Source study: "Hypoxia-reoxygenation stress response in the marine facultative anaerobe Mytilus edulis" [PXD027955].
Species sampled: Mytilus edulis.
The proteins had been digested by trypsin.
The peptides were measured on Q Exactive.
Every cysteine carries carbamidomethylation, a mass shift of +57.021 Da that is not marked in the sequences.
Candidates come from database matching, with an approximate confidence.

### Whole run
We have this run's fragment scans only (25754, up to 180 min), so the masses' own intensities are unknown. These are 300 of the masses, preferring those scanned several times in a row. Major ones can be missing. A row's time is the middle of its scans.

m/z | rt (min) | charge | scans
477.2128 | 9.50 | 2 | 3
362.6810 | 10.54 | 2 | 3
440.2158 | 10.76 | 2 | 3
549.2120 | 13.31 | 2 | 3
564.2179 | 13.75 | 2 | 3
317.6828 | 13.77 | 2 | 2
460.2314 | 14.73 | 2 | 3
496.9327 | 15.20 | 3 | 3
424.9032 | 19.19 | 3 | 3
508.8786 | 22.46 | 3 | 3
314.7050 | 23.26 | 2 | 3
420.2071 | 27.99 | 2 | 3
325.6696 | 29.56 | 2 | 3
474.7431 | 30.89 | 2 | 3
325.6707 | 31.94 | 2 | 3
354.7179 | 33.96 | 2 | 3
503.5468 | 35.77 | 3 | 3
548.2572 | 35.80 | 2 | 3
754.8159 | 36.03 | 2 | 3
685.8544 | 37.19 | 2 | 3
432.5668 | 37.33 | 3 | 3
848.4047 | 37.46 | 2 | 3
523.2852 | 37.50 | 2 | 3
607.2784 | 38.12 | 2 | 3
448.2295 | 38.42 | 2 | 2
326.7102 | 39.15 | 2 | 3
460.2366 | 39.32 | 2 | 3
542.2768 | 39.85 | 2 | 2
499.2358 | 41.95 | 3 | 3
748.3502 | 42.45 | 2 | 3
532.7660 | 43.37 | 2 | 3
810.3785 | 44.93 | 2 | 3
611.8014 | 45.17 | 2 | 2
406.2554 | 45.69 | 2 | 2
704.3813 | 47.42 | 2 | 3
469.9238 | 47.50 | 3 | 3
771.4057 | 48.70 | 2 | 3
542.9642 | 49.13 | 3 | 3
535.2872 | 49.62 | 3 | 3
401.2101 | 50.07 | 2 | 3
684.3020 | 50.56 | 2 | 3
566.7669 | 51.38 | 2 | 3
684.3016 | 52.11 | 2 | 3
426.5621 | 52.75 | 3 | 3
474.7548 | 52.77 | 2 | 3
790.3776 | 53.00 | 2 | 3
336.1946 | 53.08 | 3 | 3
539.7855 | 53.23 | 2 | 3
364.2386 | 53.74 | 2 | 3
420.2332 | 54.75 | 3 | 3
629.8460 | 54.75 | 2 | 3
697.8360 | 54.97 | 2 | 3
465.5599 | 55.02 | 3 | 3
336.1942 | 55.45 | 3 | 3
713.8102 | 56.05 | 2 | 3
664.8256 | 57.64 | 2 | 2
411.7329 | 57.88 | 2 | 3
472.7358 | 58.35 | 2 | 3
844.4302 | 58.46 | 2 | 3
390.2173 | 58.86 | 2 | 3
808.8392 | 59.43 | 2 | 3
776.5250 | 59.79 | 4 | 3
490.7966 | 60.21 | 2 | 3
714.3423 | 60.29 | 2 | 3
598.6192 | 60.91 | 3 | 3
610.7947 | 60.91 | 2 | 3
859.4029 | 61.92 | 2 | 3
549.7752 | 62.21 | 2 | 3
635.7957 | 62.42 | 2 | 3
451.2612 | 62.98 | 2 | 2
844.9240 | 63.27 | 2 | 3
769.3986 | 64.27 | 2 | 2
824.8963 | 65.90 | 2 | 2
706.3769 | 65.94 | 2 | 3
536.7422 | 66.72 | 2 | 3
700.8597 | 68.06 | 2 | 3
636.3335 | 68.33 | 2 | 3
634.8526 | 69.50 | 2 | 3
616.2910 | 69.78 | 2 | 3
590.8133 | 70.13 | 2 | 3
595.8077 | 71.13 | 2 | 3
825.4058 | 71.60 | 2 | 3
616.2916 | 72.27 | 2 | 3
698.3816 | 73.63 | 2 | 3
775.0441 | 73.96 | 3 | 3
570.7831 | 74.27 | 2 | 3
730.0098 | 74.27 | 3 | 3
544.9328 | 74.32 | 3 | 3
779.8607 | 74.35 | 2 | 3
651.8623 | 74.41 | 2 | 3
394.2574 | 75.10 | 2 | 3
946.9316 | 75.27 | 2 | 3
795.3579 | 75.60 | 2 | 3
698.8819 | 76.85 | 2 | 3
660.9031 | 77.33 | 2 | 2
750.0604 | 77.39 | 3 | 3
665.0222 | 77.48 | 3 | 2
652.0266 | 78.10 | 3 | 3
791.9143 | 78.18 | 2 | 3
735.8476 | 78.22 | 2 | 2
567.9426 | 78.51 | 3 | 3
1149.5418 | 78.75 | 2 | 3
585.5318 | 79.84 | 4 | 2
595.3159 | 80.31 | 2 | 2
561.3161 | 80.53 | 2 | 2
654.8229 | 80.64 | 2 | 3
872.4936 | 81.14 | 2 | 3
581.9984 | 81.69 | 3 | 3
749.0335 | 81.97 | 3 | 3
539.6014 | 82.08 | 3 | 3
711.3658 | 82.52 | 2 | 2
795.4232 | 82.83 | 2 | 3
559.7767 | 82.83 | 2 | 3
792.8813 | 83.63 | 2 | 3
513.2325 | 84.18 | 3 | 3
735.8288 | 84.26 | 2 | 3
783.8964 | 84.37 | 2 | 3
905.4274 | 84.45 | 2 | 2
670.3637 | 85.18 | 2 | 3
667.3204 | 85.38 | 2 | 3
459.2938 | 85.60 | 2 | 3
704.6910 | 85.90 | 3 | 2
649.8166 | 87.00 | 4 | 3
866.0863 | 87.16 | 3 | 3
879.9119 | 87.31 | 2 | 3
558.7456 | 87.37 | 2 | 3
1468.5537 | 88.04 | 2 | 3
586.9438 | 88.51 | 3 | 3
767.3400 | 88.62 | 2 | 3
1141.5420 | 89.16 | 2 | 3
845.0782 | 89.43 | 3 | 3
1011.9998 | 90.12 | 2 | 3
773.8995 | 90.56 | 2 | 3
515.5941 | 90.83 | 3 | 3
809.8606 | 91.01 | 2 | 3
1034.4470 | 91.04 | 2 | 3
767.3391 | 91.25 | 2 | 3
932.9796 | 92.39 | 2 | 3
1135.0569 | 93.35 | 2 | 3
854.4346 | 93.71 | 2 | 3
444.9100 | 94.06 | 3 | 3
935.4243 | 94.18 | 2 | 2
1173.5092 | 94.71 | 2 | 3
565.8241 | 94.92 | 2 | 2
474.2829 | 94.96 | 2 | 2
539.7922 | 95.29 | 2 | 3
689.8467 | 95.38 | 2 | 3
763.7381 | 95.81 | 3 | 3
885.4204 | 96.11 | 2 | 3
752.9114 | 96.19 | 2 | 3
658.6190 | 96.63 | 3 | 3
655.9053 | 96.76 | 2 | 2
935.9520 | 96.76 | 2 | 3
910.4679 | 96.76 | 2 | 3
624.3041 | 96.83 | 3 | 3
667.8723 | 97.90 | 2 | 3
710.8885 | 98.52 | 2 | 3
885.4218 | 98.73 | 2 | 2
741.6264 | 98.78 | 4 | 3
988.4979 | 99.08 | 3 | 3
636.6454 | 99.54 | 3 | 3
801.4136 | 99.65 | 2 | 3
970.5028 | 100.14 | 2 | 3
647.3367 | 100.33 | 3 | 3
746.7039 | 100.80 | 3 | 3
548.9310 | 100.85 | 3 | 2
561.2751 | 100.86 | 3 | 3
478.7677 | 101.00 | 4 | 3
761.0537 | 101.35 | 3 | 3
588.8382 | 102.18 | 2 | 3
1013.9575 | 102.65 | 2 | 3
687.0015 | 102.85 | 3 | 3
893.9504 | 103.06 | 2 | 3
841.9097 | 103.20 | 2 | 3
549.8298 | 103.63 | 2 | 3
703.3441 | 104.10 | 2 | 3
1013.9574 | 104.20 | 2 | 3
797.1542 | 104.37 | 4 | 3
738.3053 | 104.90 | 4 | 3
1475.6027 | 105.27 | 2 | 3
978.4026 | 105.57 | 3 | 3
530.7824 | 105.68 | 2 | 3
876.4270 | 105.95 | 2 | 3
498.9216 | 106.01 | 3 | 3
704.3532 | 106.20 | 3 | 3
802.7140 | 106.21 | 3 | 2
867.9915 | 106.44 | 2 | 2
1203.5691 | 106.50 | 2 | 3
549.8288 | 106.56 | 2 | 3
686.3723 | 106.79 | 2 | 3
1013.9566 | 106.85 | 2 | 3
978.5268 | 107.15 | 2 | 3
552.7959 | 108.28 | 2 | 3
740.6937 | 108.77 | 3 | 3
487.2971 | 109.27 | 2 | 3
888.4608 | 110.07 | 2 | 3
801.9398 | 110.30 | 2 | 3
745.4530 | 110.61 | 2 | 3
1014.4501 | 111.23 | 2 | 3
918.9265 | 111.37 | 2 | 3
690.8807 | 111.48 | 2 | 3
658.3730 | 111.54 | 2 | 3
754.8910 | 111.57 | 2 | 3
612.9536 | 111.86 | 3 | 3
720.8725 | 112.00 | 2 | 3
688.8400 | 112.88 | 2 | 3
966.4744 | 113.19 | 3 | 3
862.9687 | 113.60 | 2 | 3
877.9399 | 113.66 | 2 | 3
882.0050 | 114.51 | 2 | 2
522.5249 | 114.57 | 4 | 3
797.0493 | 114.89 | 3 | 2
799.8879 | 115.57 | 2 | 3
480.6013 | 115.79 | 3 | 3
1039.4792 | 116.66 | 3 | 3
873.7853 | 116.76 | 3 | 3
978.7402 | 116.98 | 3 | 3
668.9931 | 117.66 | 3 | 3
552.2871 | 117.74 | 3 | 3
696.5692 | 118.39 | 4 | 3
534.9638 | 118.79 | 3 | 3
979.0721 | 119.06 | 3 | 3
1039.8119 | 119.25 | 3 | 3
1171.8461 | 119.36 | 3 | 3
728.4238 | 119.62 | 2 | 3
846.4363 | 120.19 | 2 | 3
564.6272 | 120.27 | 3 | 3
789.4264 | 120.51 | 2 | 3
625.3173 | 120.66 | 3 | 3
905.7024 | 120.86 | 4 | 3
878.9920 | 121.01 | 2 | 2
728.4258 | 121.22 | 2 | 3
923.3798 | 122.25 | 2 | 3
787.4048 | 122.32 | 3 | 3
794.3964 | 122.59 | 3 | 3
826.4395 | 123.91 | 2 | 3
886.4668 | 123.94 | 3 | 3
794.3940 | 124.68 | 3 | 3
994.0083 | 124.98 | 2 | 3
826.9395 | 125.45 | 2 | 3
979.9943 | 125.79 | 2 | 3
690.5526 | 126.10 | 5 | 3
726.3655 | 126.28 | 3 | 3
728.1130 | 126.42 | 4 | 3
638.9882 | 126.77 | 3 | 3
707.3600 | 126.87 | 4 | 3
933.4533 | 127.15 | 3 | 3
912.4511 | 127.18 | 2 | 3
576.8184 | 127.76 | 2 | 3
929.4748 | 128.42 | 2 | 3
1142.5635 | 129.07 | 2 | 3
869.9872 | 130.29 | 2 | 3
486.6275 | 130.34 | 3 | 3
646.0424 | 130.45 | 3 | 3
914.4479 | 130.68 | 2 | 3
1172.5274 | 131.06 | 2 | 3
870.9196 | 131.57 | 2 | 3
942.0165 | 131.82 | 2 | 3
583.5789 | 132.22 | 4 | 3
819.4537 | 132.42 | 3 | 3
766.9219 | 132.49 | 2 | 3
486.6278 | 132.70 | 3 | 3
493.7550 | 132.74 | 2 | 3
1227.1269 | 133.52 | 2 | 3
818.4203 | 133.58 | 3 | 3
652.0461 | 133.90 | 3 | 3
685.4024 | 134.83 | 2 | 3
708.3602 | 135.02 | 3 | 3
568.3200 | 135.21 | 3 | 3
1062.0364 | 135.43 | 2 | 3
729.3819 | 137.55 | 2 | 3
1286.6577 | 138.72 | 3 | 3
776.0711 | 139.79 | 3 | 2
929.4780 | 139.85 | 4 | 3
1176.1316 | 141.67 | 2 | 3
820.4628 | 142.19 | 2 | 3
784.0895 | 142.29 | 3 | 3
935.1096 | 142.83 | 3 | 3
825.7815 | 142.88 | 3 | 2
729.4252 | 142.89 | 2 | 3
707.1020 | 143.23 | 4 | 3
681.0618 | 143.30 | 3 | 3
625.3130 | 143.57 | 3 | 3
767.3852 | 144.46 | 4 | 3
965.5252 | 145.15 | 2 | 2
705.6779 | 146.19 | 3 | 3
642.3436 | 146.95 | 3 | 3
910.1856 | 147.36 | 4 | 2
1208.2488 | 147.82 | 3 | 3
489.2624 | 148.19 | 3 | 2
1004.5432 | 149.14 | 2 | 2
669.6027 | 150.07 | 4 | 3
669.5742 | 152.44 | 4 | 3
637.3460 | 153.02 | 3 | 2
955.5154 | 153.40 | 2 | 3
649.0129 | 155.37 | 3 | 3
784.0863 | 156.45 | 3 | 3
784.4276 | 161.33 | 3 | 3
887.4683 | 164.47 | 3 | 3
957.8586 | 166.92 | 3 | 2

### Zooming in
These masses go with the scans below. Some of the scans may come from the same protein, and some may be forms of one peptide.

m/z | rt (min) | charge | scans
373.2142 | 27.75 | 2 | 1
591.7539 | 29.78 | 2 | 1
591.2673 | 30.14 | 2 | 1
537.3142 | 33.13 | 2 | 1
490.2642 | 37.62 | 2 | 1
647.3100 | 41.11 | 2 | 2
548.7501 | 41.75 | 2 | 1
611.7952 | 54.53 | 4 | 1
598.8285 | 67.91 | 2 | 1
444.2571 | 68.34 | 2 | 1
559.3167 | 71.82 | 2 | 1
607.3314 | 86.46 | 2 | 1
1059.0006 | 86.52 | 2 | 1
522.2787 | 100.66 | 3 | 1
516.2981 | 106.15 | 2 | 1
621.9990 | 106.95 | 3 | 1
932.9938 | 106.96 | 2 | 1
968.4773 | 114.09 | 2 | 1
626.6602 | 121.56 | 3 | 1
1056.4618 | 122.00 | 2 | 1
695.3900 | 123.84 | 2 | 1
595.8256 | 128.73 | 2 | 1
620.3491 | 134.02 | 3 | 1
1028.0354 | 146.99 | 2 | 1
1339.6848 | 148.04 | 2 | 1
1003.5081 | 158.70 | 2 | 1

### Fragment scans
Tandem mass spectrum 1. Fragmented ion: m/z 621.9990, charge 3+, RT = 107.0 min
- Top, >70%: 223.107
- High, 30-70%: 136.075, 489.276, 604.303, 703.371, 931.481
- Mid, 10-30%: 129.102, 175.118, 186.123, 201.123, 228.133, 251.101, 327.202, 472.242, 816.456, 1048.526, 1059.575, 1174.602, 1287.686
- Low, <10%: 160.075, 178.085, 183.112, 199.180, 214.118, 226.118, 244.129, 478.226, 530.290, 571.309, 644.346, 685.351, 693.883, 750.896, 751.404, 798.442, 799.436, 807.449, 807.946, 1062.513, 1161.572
Ions assigned:
* 175.118 = y1 +R
* 489.276 = y4 +NSL
* 604.303 = y5 +D
* 703.371 = y6 +V
* 816.456 = y7 +I
* 931.481 = y8 +D
* 1059.575 = y9 +K
* 530.290 = y9^2
* 1174.602 = y10 +D
* 1287.686 = y11 +L
* 644.346 = y11^2
* 693.883 = y12^2 +V
* 750.896 = y13^2 +N
* 807.449 = y14^2 +L
* 251.101 = b2 +SY
* 478.226 = b4 +LN
* 1048.526 = b9
* 798.442 = y7-H2O
* 223.107 = a2
* 183.112 = int(SL-H2O)
* 186.123 = int(NV-CO)
* 201.123 = int(SL)
* 214.118 = int(NV)
* 228.133 = int(LN)
* 244.129 = int(DK)
* 327.202 = int(LNV)
* 136.075 = imm(Y)
* 751.404 = y13^2 13C
* 807.946 = y14^2 13C
Ranked matches:
* SYLNVLDKDIVDNSLR, almost certain, 99%
Source protein: fatty acid amide hydrolase (MEDL_8387, A0A8S3QD09)

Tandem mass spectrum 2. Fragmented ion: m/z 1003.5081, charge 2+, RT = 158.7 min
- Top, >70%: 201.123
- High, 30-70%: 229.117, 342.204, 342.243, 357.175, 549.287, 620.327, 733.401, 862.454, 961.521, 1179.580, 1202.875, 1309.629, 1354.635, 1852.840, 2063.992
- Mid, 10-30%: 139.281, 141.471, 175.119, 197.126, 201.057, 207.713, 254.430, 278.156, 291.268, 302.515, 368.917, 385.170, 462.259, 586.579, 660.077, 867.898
Ions assigned:
* 462.259 = y4
* 549.287 = y5 +S
* 620.327 = y6 +A
* 733.401 = y7 +L
* 862.454 = y8 +E
* 961.521 = y9 +V
* 1179.580 = y11 +M(+15.99)A
* 229.117 = b2 +DI
* 342.204 = b3 +I
* 201.123 = a2
* 357.175 = int(IDQ)
Ranked matches:
* DIIDQLEM(+15.99)AVELASDTVK, almost certain, 99%
Source protein: Uncharacterized protein (MEDL_5311, A0A8S3Q418)

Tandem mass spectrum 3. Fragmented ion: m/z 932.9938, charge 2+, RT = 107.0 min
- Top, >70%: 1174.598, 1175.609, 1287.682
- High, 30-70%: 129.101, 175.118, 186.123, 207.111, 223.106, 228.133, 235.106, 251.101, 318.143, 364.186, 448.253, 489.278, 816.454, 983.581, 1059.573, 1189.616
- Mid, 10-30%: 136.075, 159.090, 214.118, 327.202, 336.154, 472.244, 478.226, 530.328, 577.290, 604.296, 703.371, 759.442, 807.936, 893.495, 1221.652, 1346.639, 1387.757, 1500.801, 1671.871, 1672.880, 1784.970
Ions assigned:
* 175.118 = y1 +R
* 489.278 = y4 +NSL
* 604.296 = y5 +D
* 703.371 = y6 +V
* 816.454 = y7 +I
* 1059.573 = y9 +KD
* 1174.598 = y10 +D
* 1287.682 = y11 +L
* 1500.801 = y13 +NV
* 251.101 = b2 +SY
* 364.186 = b3 +L
* 478.226 = b4 +N
* 577.290 = b5 +V
* 472.244 = y4-NH3
* 223.106 = a2
* 186.123 = int(NV-CO)
* 214.118 = int(NV)
* 228.133 = int(LN)
* 327.202 = int(LNV)
* 136.075 = imm(Y)
* 1175.609 = y10 13C
Ranked matches:
* SYLNVLDKDIVDNSLR picked at isotope +1, almost certain, 99%
Source protein: fatty acid amide hydrolase (MEDL_8387, A0A8S3QD09)

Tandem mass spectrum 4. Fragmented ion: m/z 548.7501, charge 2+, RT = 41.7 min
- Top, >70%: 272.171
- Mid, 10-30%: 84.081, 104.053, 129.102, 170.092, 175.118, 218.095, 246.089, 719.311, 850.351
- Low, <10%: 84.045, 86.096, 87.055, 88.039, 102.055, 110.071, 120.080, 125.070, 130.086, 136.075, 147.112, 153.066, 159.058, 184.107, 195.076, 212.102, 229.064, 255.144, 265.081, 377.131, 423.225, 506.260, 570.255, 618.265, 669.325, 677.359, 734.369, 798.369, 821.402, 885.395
Ions assigned:
* 147.112 = y1 +K
* 423.225 = y3 +FE
* 570.255 = y4 +M(+15.99)
* 669.325 = y5 +V
* 798.369 = y6 +E
* 885.395 = y7 +S
* 212.102 = b2 +NP
* 129.102 = y1-H2O
* 130.086 = y1-NH3
* 506.260 = y4-CH4SO
* 734.369 = y6-CH4SO
* 821.402 = y7-CH4SO
* 195.076 = b2-NH3
* 87.055 = a1
* 184.107 = a2
* 84.045 = imm(E-H2O)
* 84.081 = imm(K-NH3)
* 102.055 = imm(E)
* 104.053 = imm(M)
* 120.080 = imm(F)
Ranked matches:
* NPSEVM(+15.99)FEK, almost certain, 99%
Source protein: Glutathione S-transferase kappa (MEDL_56366, A0A8S3UEG8)
Another precursor seems to contribute: NMMTACDPR, charge 2, m/z 548.22; its peaks: y1 175.118, b2 246.089, y2 272.171, b3 377.131, y5 618.265, y6 719.311, y7 850.351

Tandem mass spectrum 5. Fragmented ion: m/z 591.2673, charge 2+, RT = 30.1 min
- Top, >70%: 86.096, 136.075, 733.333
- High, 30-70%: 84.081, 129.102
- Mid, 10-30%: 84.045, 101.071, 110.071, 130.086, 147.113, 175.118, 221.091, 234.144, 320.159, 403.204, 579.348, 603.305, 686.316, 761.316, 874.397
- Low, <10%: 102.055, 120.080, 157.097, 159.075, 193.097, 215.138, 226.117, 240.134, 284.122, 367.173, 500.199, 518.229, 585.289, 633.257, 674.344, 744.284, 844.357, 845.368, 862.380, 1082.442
Ions assigned:
* 147.113 = y1 +K
* 234.144 = y2 +S
* 733.333 = y7
* 367.173 = y7^2
* 862.380 = y8 +E
* 157.097 = b2 +VG
* 320.159 = b3 +Y
* 130.086 = y1-NH3
* 844.357 = y8-H2O
* 129.102 = a2
* 193.097 = int(GY-CO)
* 221.091 = int(GY)
* 284.122 = int(EPG)
* 500.199 = int(PGESE)
* 84.045 = imm(E-H2O)
* 84.081 = imm(K-NH3)
* 102.055 = imm(E)
* 136.075 = imm(Y)
Ranked matches:
* VGYEPGESESK, almost certain, 99%
Source protein: Uncharacterized protein YMR196W (MEDL_23213, A0A8S3RWA2)

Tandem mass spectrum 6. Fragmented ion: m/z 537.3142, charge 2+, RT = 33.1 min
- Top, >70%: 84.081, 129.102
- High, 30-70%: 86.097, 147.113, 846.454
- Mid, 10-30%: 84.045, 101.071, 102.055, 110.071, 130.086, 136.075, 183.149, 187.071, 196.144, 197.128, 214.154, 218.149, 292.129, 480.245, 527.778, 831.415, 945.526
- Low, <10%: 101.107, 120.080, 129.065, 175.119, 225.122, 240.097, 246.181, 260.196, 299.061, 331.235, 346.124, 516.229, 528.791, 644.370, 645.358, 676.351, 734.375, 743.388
Ions assigned:
* 147.113 = y1 +K
* 218.149 = y2 +A
* 331.235 = y3 +I
* 676.351 = y6 +SEE
* 846.454 = y8 +GI
* 945.526 = y9 +V
* 743.388 = b7
* 129.102 = y1-H2O
* 130.086 = y1-NH3
* 101.107 = a1
* 528.791 = precursor-NH3^2
* 346.124 = int(SEE)
* 84.045 = imm(E-H2O)
* 84.081 = imm(K-NH3)
* 86.097 = imm(L/I)
* 102.055 = imm(E)
Ranked matches:
* KVGISEEIAK, almost certain, 99%
Source protein: Glutathione S-transferase kappa (MEDL_56366, A0A8S3UEG8)

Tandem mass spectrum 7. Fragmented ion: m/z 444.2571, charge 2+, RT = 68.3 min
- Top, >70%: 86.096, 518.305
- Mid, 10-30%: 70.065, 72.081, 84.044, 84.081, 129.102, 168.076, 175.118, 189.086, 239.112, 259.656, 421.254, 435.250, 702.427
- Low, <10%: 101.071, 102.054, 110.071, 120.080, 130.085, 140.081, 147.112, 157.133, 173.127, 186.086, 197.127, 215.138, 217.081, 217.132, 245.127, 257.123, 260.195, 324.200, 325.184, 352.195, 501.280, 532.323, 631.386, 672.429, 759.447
Ions assigned:
* 175.118 = y1 +R
* 421.254 = y3 +FV
* 518.305 = y4 +P
* 259.656 = y4^2
* 631.386 = y5 +I
* 702.427 = y6 +A
* 759.447 = y7 +G
* 186.086 = b2 +QG
* 257.123 = b3 +A
* 501.280 = y4-NH3
* 168.076 = b2-H2O
* 239.112 = b3-H2O
* 352.195 = b4-H2O
* 101.071 = a1
* 435.250 = precursor-H2O^2
* 217.132 = int(PF-CO)
* 245.127 = int(PF)
* 70.065 = imm(P)
* 72.081 = imm(V)
* 84.044 = imm(Q-NH3)
* 86.096 = imm(L/I)
* 120.080 = imm(F)
Ranked matches:
* QGAIPFVR, almost certain, 99%
Source protein: fatty acid amide hydrolase (MEDL_8387, A0A8S3QD09)

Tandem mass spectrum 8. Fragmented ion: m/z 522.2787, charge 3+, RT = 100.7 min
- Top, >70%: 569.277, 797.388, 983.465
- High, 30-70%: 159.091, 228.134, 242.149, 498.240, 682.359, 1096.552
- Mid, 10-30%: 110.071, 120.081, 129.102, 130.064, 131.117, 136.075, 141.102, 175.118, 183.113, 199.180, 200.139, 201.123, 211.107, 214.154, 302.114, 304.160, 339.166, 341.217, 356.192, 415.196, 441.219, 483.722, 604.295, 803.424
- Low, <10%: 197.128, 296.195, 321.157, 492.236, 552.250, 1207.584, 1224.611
Ions assigned:
* 175.118 = y1 +R
* 304.160 = y2 +E
* 441.219 = y3 +H
* 498.240 = y4 +G
* 569.277 = y5 +A
* 682.359 = y6 +I
* 797.388 = y7 +D
* 983.465 = y8 +W
* 492.236 = y8^2
* 1096.552 = y9 +L
* 1224.611 = y10 +Q
* 228.134 = b2 +IN
* 341.217 = b3 +L
* 552.250 = y5-NH3
* 483.722 = y8-NH3^2
* 1207.584 = y10-NH3
* 604.295 = y10-NH3^2
* 211.107 = b2-NH3
* 200.139 = a2
* 214.154 = int(LQ-CO)
* 242.149 = int(LQ)
* 302.114 = int(WD)
* 356.192 = int(NLQ)
* 415.196 = int(LWD)
* 110.071 = imm(H)
* 159.091 = imm(W)
Ranked matches:
* INLQLWDIAGHER, almost certain, 99%
Source protein: Ras-related protein Rab (MEDL_841, A0A8S3PUJ6)

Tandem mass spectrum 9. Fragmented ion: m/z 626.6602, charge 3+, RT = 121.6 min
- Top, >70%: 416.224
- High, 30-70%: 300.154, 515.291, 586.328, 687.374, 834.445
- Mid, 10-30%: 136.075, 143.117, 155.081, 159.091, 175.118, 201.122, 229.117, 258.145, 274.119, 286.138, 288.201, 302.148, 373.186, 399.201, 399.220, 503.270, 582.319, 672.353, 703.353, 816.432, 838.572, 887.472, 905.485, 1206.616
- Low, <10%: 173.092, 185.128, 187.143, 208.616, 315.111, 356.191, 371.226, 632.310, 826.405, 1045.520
Ions assigned:
* 175.118 = y1 +R
* 416.224 = y4 +PSG
* 208.616 = y4^2
* 515.291 = y5 +V
* 586.328 = y6 +A
* 687.374 = y7 +T
* 834.445 = y8 +F
* 905.485 = y9 +A
* 1206.616 = y12 +PGF
* 229.117 = b2 +LD
* 300.154 = b3 +A
* 399.220 = b4 +V
* 826.405 = b8
* 302.148 = y3-NH3
* 399.201 = y4-NH3
* 816.432 = y8-H2O
* 887.472 = y9-H2O
* 201.122 = a2
* 371.226 = a4
* 155.081 = int(PG)
* 173.092 = int(TA)
* 274.119 = int(IC)
* 286.138 = int(DAV)
* 315.111 = int(CPG)
* 373.186 = int(VIC)
Ranked matches:
* LDAVICPGFAFTAVPSGR, almost certain, 99%
Source protein: fatty acid amide hydrolase (MEDL_8387, A0A8S3QD09)

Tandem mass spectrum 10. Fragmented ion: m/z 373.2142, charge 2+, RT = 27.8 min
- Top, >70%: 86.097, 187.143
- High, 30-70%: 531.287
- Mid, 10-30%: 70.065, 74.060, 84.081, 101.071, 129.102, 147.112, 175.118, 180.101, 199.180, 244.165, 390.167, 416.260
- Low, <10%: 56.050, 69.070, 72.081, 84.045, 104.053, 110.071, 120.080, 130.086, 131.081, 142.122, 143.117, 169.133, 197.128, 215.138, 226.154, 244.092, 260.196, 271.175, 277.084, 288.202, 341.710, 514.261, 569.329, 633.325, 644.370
Ions assigned:
* 147.112 = y1 +K
* 644.370 = y6
* 129.102 = y1-H2O
* 130.086 = y1-NH3
* 74.060 = a1
* 131.081 = a2
* 72.081 = imm(V)
* 84.081 = imm(K-NH3)
* 86.097 = imm(L/I)
Ranked matches:
* TGNVINK, less likely, 35%
* TKNSAPK, less likely, 20%
* TVVNNAK, less likely, 10%
* TGTPGKGK, less likely, 5%

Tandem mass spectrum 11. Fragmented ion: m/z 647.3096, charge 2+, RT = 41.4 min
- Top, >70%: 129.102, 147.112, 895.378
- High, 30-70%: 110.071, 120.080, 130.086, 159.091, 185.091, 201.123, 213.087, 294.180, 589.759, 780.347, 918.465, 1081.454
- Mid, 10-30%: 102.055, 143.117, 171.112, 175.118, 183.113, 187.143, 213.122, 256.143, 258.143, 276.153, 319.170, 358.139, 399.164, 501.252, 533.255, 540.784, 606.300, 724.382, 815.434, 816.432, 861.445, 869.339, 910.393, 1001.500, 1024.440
Ions assigned:
* 175.118 = y1 +R
* 319.170 = y3 +GS
* 910.393 = y9
* 1024.440 = y10 +N
* 171.112 = b2 +AV
* 143.117 = a2
* 120.080 = imm(F)
Ranked matches:
* AVVNGGFQSDGSR, highly likely, 90%
Source protein: DNAH (MEDL_52614, A0A8S3U2Y8)

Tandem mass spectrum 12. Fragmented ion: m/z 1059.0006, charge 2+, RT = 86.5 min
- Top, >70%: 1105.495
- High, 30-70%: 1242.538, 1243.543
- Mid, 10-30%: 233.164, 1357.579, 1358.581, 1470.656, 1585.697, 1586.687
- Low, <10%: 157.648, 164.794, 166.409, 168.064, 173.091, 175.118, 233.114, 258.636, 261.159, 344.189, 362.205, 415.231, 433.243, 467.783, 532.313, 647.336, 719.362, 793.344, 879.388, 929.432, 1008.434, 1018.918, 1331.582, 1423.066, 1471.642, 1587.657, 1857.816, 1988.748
Ions assigned:
* 175.118 = y1 +R
* 719.362 = y6
* 879.388 = y7 +C
* 1008.434 = y8 +E
* 1105.495 = y9 +P
* 1242.538 = y10 +H
* 1357.579 = y11 +D
* 1470.656 = y12 +I
* 1585.697 = y13 +D
* 793.344 = y13^2
* 261.159 = b2 +FI
* 362.205 = b3 +T
* 433.243 = b4 +A
* 532.313 = b5 +V
* 647.336 = b6 +D
* 344.189 = b3-H2O
* 415.231 = b4-H2O
* 233.164 = a2
* 173.091 = int(TA)
* 1243.543 = y10 13C
* 1358.581 = y11 13C
Ranked matches:
* FITAVDIDHPECTENLSR, almost certain, 99%
Source protein: Glutathione S-transferase kappa (MEDL_56366, A0A8S3UEG8)

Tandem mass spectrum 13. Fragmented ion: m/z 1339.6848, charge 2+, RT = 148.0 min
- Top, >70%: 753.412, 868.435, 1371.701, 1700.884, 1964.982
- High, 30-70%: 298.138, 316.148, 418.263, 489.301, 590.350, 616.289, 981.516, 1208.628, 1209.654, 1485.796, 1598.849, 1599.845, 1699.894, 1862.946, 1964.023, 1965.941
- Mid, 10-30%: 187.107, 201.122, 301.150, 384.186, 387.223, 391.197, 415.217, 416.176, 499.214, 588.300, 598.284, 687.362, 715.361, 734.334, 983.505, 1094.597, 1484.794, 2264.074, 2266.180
Ions assigned:
* 418.263 = y4
* 489.301 = y5 +A
* 590.350 = y6 +T
* 753.412 = y7 +Y
* 868.435 = y8 +D
* 981.516 = y9 +L
* 1094.597 = y10 +L
* 1371.701 = y12 +YN
* 1484.794 = y13 +L
* 1598.849 = y14 +N
* 1699.894 = y15 +T
* 1862.946 = y16 +Y
* 1964.023 = y17 +T
* 201.122 = b2 +VT
* 316.148 = b3 +D
* 415.217 = b4 +V
* 616.289 = b7 +SGG
* 715.361 = b8 +V
* 298.138 = b3-H2O
* 598.284 = b7-H2O
* 387.223 = a4
* 588.300 = a7
* 687.362 = a8
* 187.107 = int(VS)
* 301.150 = int(VSGG)
* 391.197 = int(NLY)
* 1485.796 = y13 13C
* 1599.845 = y14 13C
* 1700.884 = y15 13C
Ranked matches:
* VTDVSGGVTYTNLYNLLDYTAGTLK, almost certain, 99%
Source protein: fatty acid amide hydrolase (MEDL_8387, A0A8S3QD09)

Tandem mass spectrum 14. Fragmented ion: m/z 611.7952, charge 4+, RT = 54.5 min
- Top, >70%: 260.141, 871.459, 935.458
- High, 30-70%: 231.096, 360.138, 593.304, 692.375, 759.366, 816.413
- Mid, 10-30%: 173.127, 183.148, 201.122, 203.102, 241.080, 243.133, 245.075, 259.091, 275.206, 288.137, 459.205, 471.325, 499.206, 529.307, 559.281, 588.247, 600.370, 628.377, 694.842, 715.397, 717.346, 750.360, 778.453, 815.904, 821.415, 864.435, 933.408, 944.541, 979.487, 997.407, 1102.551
Ions assigned: none made
Ranked matches: unassigned

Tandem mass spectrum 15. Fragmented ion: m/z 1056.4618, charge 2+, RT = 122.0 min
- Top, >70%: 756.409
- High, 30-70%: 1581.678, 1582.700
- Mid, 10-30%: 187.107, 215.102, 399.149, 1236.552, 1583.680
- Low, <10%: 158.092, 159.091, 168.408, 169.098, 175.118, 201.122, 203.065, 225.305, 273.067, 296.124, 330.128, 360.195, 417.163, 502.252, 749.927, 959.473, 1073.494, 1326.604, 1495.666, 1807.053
Ions assigned:
* 175.118 = y1 +R
* 360.195 = y3 +NA
* 756.409 = y6 +PWL
* 1073.494 = y9 +DSD
* 1236.552 = y10 +Y
* 1581.678 = y13 +SEE
* 215.102 = b2 +DV
* 330.128 = b3 +D
* 417.163 = b4 +S
* 158.092 = y1-NH3
* 399.149 = b4-H2O
* 187.107 = a2
* 201.122 = int(SI)
* 203.065 = int(DS)
* 159.091 = imm(W)
Ranked matches:
* DVDSISEEYDSDPWLNAR picked at isotope +1, almost certain, 99%
Source protein: Uncharacterized protein (MEDL_5311, A0A8S3Q418)

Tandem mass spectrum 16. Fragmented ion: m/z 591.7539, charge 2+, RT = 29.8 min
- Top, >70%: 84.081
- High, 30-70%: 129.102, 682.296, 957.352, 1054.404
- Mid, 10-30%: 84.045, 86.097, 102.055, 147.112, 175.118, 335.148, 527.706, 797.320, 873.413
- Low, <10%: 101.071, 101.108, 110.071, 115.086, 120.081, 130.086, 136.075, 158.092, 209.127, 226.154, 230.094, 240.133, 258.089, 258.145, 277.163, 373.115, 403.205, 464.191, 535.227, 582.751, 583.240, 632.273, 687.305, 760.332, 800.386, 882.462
Ions assigned:
* 175.118 = y1 +R
* 335.148 = y2 +C
* 464.191 = y3 +E
* 535.227 = y4 +A
* 682.296 = y5 +F
* 797.320 = y6 +D
* 957.352 = y7 +C
* 1054.404 = y8 +P
* 527.706 = y8^2
* 226.154 = b2 +KP
* 158.092 = y1-NH3
* 209.127 = b2-NH3
* 101.108 = a1
* 582.751 = precursor-H2O^2
* 583.240 = precursor-NH3^2
* 230.094 = int(PC-CO)
* 258.089 = int(PC)
* 373.115 = int(PCD)
* 84.045 = imm(E-H2O)
* 84.081 = imm(K-NH3)
* 102.055 = imm(E)
* 120.081 = imm(F)
Ranked matches:
* KPCDFAECR, almost certain, 99%
Source protein: Peptidase M60 domain-containing protein (MEDL_24030, A0A8S3RKI2)

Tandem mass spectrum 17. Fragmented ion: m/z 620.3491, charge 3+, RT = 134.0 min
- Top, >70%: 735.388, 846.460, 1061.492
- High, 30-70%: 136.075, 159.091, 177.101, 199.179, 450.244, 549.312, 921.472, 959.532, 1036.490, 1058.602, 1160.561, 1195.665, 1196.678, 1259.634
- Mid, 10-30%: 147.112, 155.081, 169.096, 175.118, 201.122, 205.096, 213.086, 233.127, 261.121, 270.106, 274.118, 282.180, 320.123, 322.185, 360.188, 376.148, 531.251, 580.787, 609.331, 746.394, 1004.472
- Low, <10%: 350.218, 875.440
Ions assigned:
* 175.118 = y1 +R
* 322.185 = y2 +F
* 846.460 = y6
* 959.532 = y7 +L
* 1058.602 = y8 +V
* 1195.665 = y9 +H
* 155.081 = b2 +GP
* 270.106 = b3 +D
* 282.180 = int(PAI)
* 350.218 = int(IHV)
* 159.091 = imm(W)
* 1196.678 = y9 13C
Ranked matches:
* GPDPAIIHVLPQIWFR, almost certain, 99%
Source protein: Uncharacterized protein YMR196W (MEDL_23213, A0A8S3RWA2)
Another precursor seems to contribute: ILDPYVVGEEHYTVAR, charge 3, m/z 620.99; its peaks: y5 609.331, y6 746.394, y8 1004.472, y9 1061.492, y10 1160.561, y11 1259.634

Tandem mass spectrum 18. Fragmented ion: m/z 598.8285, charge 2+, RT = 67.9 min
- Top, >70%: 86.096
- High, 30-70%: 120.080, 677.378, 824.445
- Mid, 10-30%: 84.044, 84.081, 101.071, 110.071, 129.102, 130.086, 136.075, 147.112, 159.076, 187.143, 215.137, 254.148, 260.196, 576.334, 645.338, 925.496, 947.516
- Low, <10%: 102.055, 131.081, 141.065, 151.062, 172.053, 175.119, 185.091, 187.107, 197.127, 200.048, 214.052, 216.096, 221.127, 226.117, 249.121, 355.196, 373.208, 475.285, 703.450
Ions assigned:
* 147.112 = y1 +K
* 925.496 = y7
* 159.076 = b2 +TG
* 129.102 = y1-H2O
* 130.086 = y1-NH3
* 141.065 = b2-H2O
* 254.148 = b3-H2O
* 131.081 = a2
* 84.044 = imm(Q-NH3)
* 84.081 = imm(K-NH3)
* 86.096 = imm(L/I)
* 101.071 = imm(Q)
* 120.080 = imm(F)
Ranked matches:
* TGIGFWLFQK, about even, 55%
Source protein: Integrase catalytic domain-containing protein (MEDL_37272, A0A8S3T511), if the peptide is right

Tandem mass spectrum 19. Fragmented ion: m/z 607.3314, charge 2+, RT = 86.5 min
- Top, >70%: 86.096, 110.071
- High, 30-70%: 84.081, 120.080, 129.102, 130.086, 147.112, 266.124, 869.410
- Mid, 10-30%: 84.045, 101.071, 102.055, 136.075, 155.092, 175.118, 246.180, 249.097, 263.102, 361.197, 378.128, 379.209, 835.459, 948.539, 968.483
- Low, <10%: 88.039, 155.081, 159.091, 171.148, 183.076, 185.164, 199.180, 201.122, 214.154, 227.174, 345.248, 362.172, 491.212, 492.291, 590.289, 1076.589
Ions assigned:
* 147.112 = y1 +K
* 246.180 = y2 +V
* 345.248 = y3 +V
* 835.459 = y7
* 948.539 = y8 +I
* 1076.589 = y9 +Q
* 266.124 = b2 +HQ
* 379.209 = b3 +I
* 492.291 = b4 +L
* 869.410 = b7 +DFD
* 968.483 = b8 +V
* 129.102 = y1-H2O
* 130.086 = y1-NH3
* 249.097 = b2-NH3
* 361.197 = b3-H2O
* 590.289 = b5-NH3
* 199.180 = int(IL-CO)
* 227.174 = int(IL)
* 263.102 = int(DF)
* 362.172 = int(FDV)
* 378.128 = int(DFD)
* 491.212 = int(LDFD)
* 84.045 = imm(Q-NH3)
* 84.081 = imm(K-NH3)
* 86.096 = imm(L/I)
* 88.039 = imm(D)
* 101.071 = imm(Q)
* 110.071 = imm(H)
* 120.080 = imm(F)
Ranked matches:
* HQILDFDVVK, almost certain, 99%
Source protein: C1QL (MEDL_62977, A0A8S3V4M4)

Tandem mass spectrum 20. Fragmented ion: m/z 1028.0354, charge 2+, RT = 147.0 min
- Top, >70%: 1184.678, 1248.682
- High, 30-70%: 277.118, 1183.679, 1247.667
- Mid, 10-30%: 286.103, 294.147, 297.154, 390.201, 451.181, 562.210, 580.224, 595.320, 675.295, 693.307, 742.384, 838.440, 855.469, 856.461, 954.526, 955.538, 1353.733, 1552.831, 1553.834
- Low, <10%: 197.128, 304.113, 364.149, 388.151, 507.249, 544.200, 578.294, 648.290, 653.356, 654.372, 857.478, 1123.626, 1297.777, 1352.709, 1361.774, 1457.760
Ions assigned:
* 294.147 = y2 +M(+15.99)K
* 653.356 = y5 +FLV
* 838.440 = y7 +NA
* 1247.667 = y11
* 304.113 = b3 +SSE
* 451.181 = b4 +F
* 580.224 = b5 +E
* 693.307 = b6 +L
* 277.118 = y2-NH3
* 1183.679 = y11-CH4SO
* 286.103 = b3-H2O
* 562.210 = b5-H2O
* 675.295 = b6-H2O
* 297.154 = int(PAQ)
* 364.149 = int(SEF)
* 390.201 = int(FEL)
* 595.320 = int(PAQLNA)
* 1184.678 = y11-CH4SO 13C
Ranked matches:
* SSEFELIPAQLNAFLVM(+15.99)K picked at isotope +2, highly likely, 90%
Source protein: Peptidase M60 domain-containing protein (MEDL_24030, A0A8S3RKI2)

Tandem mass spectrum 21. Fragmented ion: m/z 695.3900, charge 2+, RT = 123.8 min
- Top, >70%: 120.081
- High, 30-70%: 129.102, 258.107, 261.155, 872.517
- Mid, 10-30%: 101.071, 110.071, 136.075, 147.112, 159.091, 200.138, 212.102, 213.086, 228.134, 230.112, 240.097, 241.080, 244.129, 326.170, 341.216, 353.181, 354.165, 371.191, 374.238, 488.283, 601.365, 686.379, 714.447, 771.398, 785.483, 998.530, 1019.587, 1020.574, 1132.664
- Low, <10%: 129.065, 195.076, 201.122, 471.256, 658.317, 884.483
Ions assigned:
* 147.112 = y1 +K
* 261.155 = y2 +N
* 374.238 = y3 +I
* 488.283 = y4 +N
* 601.365 = y5 +L
* 714.447 = y6 +L
* 785.483 = y7 +A
* 872.517 = y8 +S
* 1019.587 = y9 +F
* 1132.664 = y10 +L
* 258.107 = b2 +QE
* 371.191 = b3 +L
* 129.102 = y1-H2O
* 244.129 = y2-NH3
* 471.256 = y4-NH3
* 240.097 = b2-H2O
* 241.080 = b2-NH3
* 353.181 = b3-H2O
* 354.165 = b3-NH3
* 658.317 = b6-H2O
* 771.398 = b7-H2O
* 884.483 = b8-H2O
* 998.530 = b9-H2O
* 101.071 = a1
* 230.112 = a2
* 686.379 = precursor-H2O^2
* 200.138 = int(LN-CO)
* 228.134 = int(LN)
* 341.216 = int(LLN)
* 120.081 = imm(F)
Ranked matches:
* QELFSALLNINK, almost certain, 99%
Source protein: Uncharacterized protein (MEDL_5311, A0A8S3Q418)

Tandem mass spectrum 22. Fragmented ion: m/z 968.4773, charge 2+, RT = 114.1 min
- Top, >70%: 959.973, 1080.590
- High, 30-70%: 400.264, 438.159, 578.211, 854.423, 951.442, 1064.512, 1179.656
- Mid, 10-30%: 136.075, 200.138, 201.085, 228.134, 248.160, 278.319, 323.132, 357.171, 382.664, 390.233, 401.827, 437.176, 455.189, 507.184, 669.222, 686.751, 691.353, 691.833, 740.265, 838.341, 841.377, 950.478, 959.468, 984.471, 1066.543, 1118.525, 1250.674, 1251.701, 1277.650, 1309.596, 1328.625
Ions assigned:
* 248.160 = y2 +TK
* 390.233 = y4 +AA
* 691.353 = y7 +TAE
* 854.423 = y8 +Y
* 1080.590 = y10 +IL
* 1179.656 = y11 +V
* 455.189 = b4
* 950.478 = y9-NH3
* 323.132 = b3-NH3
* 437.176 = b4-H2O
* 438.159 = b4-NH3
* 669.222 = b6-NH3
* 740.265 = b7-NH3
* 838.341 = b8-H2O
* 1064.512 = b10-H2O
* 1328.625 = b12-H2O
* 959.468 = precursor-H2O^2
* 201.085 = int(AE)
* 136.075 = imm(Y)
Ranked matches:
* QPNDCAAVILYTAEAATK, highly likely, 90%
Source protein: Isovaleryl-CoA dehydrogenase, mitochondrial (MEDL_60500, A0A8S3V1L6)

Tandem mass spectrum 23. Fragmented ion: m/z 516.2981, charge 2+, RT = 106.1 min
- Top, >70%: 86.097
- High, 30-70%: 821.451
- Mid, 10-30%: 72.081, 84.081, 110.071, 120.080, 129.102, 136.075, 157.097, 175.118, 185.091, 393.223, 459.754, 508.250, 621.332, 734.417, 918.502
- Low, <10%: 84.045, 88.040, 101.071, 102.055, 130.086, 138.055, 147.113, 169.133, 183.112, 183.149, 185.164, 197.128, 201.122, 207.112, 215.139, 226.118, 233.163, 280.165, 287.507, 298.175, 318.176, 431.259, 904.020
Ions assigned:
* 175.118 = y1 +R
* 393.223 = y3 +FA
* 508.250 = y4 +D
* 621.332 = y5 +I
* 734.417 = y6 +I
* 821.451 = y7 +S
* 918.502 = y8 +P
* 459.754 = y8^2
* 298.175 = b3 +IPS
* 280.165 = b3-H2O
* 183.149 = a2
* 157.097 = int(PS-CO)
* 183.112 = int(SI-H2O)
* 185.091 = int(PS)
* 201.122 = int(SI)
* 86.097 = imm(L/I)
* 88.040 = imm(D)
* 120.080 = imm(F)
Ranked matches:
* IPSIIDFAR, almost certain, 99%
Source protein: Uncharacterized protein (MEDL_5311, A0A8S3Q418)

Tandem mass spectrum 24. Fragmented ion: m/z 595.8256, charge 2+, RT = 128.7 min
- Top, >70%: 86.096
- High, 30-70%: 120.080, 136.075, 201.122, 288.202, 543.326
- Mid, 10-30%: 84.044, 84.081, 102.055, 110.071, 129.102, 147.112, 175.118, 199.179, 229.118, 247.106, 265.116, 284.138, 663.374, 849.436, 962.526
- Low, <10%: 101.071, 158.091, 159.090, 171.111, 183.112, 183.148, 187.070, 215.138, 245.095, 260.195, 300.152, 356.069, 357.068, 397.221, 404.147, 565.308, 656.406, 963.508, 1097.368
Ions assigned:
* 175.118 = y1 +R
* 288.202 = y2 +I
* 663.374 = y5 +LFD
* 849.436 = y7 +GE
* 962.526 = y8 +L
* 229.118 = b2 +VE
* 158.091 = y1-NH3
* 201.122 = a2
* 171.111 = int(LG)
* 187.070 = int(GE)
* 300.152 = int(ELG)
* 84.044 = imm(E-H2O)
* 86.096 = imm(L/I)
* 102.055 = imm(E)
* 120.080 = imm(F)
Ranked matches:
* VELGELFDIR, almost certain, 99%
Source protein: DUF885 domain-containing protein (MEDL_157, A0A8S3PLY4)

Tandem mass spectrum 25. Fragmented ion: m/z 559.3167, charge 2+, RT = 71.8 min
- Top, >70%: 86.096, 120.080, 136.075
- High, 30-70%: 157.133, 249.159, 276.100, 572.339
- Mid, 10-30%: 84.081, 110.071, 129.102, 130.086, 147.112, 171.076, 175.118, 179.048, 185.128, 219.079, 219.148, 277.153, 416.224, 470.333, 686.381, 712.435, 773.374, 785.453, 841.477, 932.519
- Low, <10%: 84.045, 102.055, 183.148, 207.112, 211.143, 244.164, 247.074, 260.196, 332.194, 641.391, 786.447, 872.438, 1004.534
Ions assigned:
* 147.112 = y1 +K
* 260.196 = y2 +L
* 470.333 = y4 +PL
* 641.391 = y6 +GN
* 712.435 = y7 +A
* 841.477 = y8 +E
* 1004.534 = y9 +Y
* 277.153 = b2 +LY
* 129.102 = y1-H2O
* 130.086 = y1-NH3
* 249.159 = a2
* 183.148 = int(PL-CO)
* 211.143 = int(PL)
* 84.045 = imm(E-H2O)
* 84.081 = imm(K-NH3)
* 86.096 = imm(L/I)
* 102.055 = imm(E)
* 136.075 = imm(Y)
Ranked matches:
* LYEAGNPLLK, almost certain, 99%
Source protein: Uncharacterized protein (MEDL_5311, A0A8S3Q418)

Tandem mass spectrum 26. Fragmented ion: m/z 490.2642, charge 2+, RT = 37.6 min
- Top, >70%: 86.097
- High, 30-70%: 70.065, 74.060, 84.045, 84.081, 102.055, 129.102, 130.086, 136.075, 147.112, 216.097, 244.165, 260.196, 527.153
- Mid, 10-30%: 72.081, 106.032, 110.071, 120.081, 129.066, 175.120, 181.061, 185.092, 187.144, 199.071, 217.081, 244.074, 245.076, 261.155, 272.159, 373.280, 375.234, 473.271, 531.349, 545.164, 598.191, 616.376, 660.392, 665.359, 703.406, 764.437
Ions assigned:
* 147.112 = y1 +K
* 261.155 = y2 +N
* 665.359 = y6
* 216.097 = b2 +TN
* 129.102 = y1-H2O
* 130.086 = y1-NH3
* 199.071 = b2-NH3
* 74.060 = a1
* 72.081 = imm(V)
* 84.081 = imm(K-NH3)
* 86.097 = imm(L/I)
* 136.075 = imm(Y)
Ranked matches:
* TNVGLAYNK, almost certain, 99%
Source protein: C1QL (MEDL_62977, A0A8S3V4M4)

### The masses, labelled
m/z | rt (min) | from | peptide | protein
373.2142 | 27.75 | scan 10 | TGNVINK (only a guess) | -
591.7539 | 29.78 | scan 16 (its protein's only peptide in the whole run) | KPCDFAECR | Peptidase M60 domain-containing protein (A0A8S3RKI2) (rests on one peptide)
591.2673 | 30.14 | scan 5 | VGYEPGESESK | Uncharacterized protein YMR196W (A0A8S3RWA2)
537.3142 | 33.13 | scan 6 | KVGISEEIAK | Glutathione S-transferase kappa (A0A8S3UEG8)
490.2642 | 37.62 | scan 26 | TNVGLAYNK | C1QL (A0A8S3V4M4)
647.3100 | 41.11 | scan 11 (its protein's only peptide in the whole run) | AVVNGGFQSDGSR | DNAH (A0A8S3U2Y8) (rests on one peptide)
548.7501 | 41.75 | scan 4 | NPSEVM(+15.99)FEK | Glutathione S-transferase kappa (A0A8S3UEG8)
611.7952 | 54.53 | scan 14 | unknown | -
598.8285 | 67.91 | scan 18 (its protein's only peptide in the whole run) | TGIGFWLFQK (uncertain) | Integrase catalytic domain-containing protein (A0A8S3T511), if the peptide is right (rests on one peptide)
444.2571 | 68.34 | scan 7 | QGAIPFVR | fatty acid amide hydrolase (A0A8S3QD09)
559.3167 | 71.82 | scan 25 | LYEAGNPLLK | Uncharacterized protein (A0A8S3Q418)
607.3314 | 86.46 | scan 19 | HQILDFDVVK | C1QL (A0A8S3V4M4)
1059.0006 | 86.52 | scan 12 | FITAVDIDHPECTENLSR | Glutathione S-transferase kappa (A0A8S3UEG8)
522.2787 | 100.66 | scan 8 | INLQLWDIAGHER | Ras-related protein Rab (A0A8S3PUJ6)
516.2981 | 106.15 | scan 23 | IPSIIDFAR | Uncharacterized protein (A0A8S3Q418)
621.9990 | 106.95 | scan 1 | SYLNVLDKDIVDNSLR | fatty acid amide hydrolase (A0A8S3QD09)
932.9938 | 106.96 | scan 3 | SYLNVLDKDIVDNSLR picked at isotope +1 | fatty acid amide hydrolase (A0A8S3QD09)
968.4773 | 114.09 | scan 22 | QPNDCAAVILYTAEAATK | Isovaleryl-CoA dehydrogenase, mitochondrial (A0A8S3V1L6)
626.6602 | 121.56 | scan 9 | LDAVICPGFAFTAVPSGR | fatty acid amide hydrolase (A0A8S3QD09)
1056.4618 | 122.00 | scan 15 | DVDSISEEYDSDPWLNAR picked at isotope +1 | Uncharacterized protein (A0A8S3Q418)
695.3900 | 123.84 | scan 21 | QELFSALLNINK | Uncharacterized protein (A0A8S3Q418)
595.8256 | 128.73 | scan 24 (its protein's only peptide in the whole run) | VELGELFDIR | DUF885 domain-containing protein (A0A8S3PLY4) (rests on one peptide)
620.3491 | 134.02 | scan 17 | GPDPAIIHVLPQIWFR | Uncharacterized protein YMR196W (A0A8S3RWA2)
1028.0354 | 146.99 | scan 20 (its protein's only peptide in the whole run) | SSEFELIPAQLNAFLVM(+15.99)K picked at isotope +2 | Peptidase M60 domain-containing protein (A0A8S3RKI2) (rests on one peptide)
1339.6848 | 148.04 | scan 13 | VTDVSGGVTYTNLYNLLDYTAGTLK | fatty acid amide hydrolase (A0A8S3QD09)
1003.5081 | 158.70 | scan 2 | DIIDQLEM(+15.99)AVELASDTVK | Uncharacterized protein (A0A8S3Q418)

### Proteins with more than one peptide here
- Scans 1, 3, 7, 9 and 13: 4 peptides of fatty acid amide hydrolase (MEDL_8387, A0A8S3QD09). These scans cover residues 131-138, 352-367 and 435-477 of its 548 residues.
- Scans 2, 15, 21, 23 and 25: 5 peptides of Uncharacterized protein (MEDL_5311, A0A8S3Q418). These scans cover residues 96-113, 266-274, 528-539, 570-579 and 603-620 of its 648 residues.
- Scans 4, 6 and 12: 3 peptides of Glutathione S-transferase kappa (MEDL_56366, A0A8S3UEG8). These scans cover residues 95-103, 111-128 and 153-162 of its 235 residues.
- Scans 5 and 17: 2 peptides of Uncharacterized protein YMR196W (MEDL_23213, A0A8S3RWA2). These scans cover residues 374-389 and 970-980 of its 1775 residues.
- Scans 16 and 20: 2 peptides of Peptidase M60 domain-containing protein (MEDL_24030, A0A8S3RKI2). These scans cover residues 227-235 and 284-301 of its 1157 residues.
- Scans 19 and 26: 2 peptides of C1QL (MEDL_62977, A0A8S3V4M4). These scans cover residues 151-169 of its 246 residues.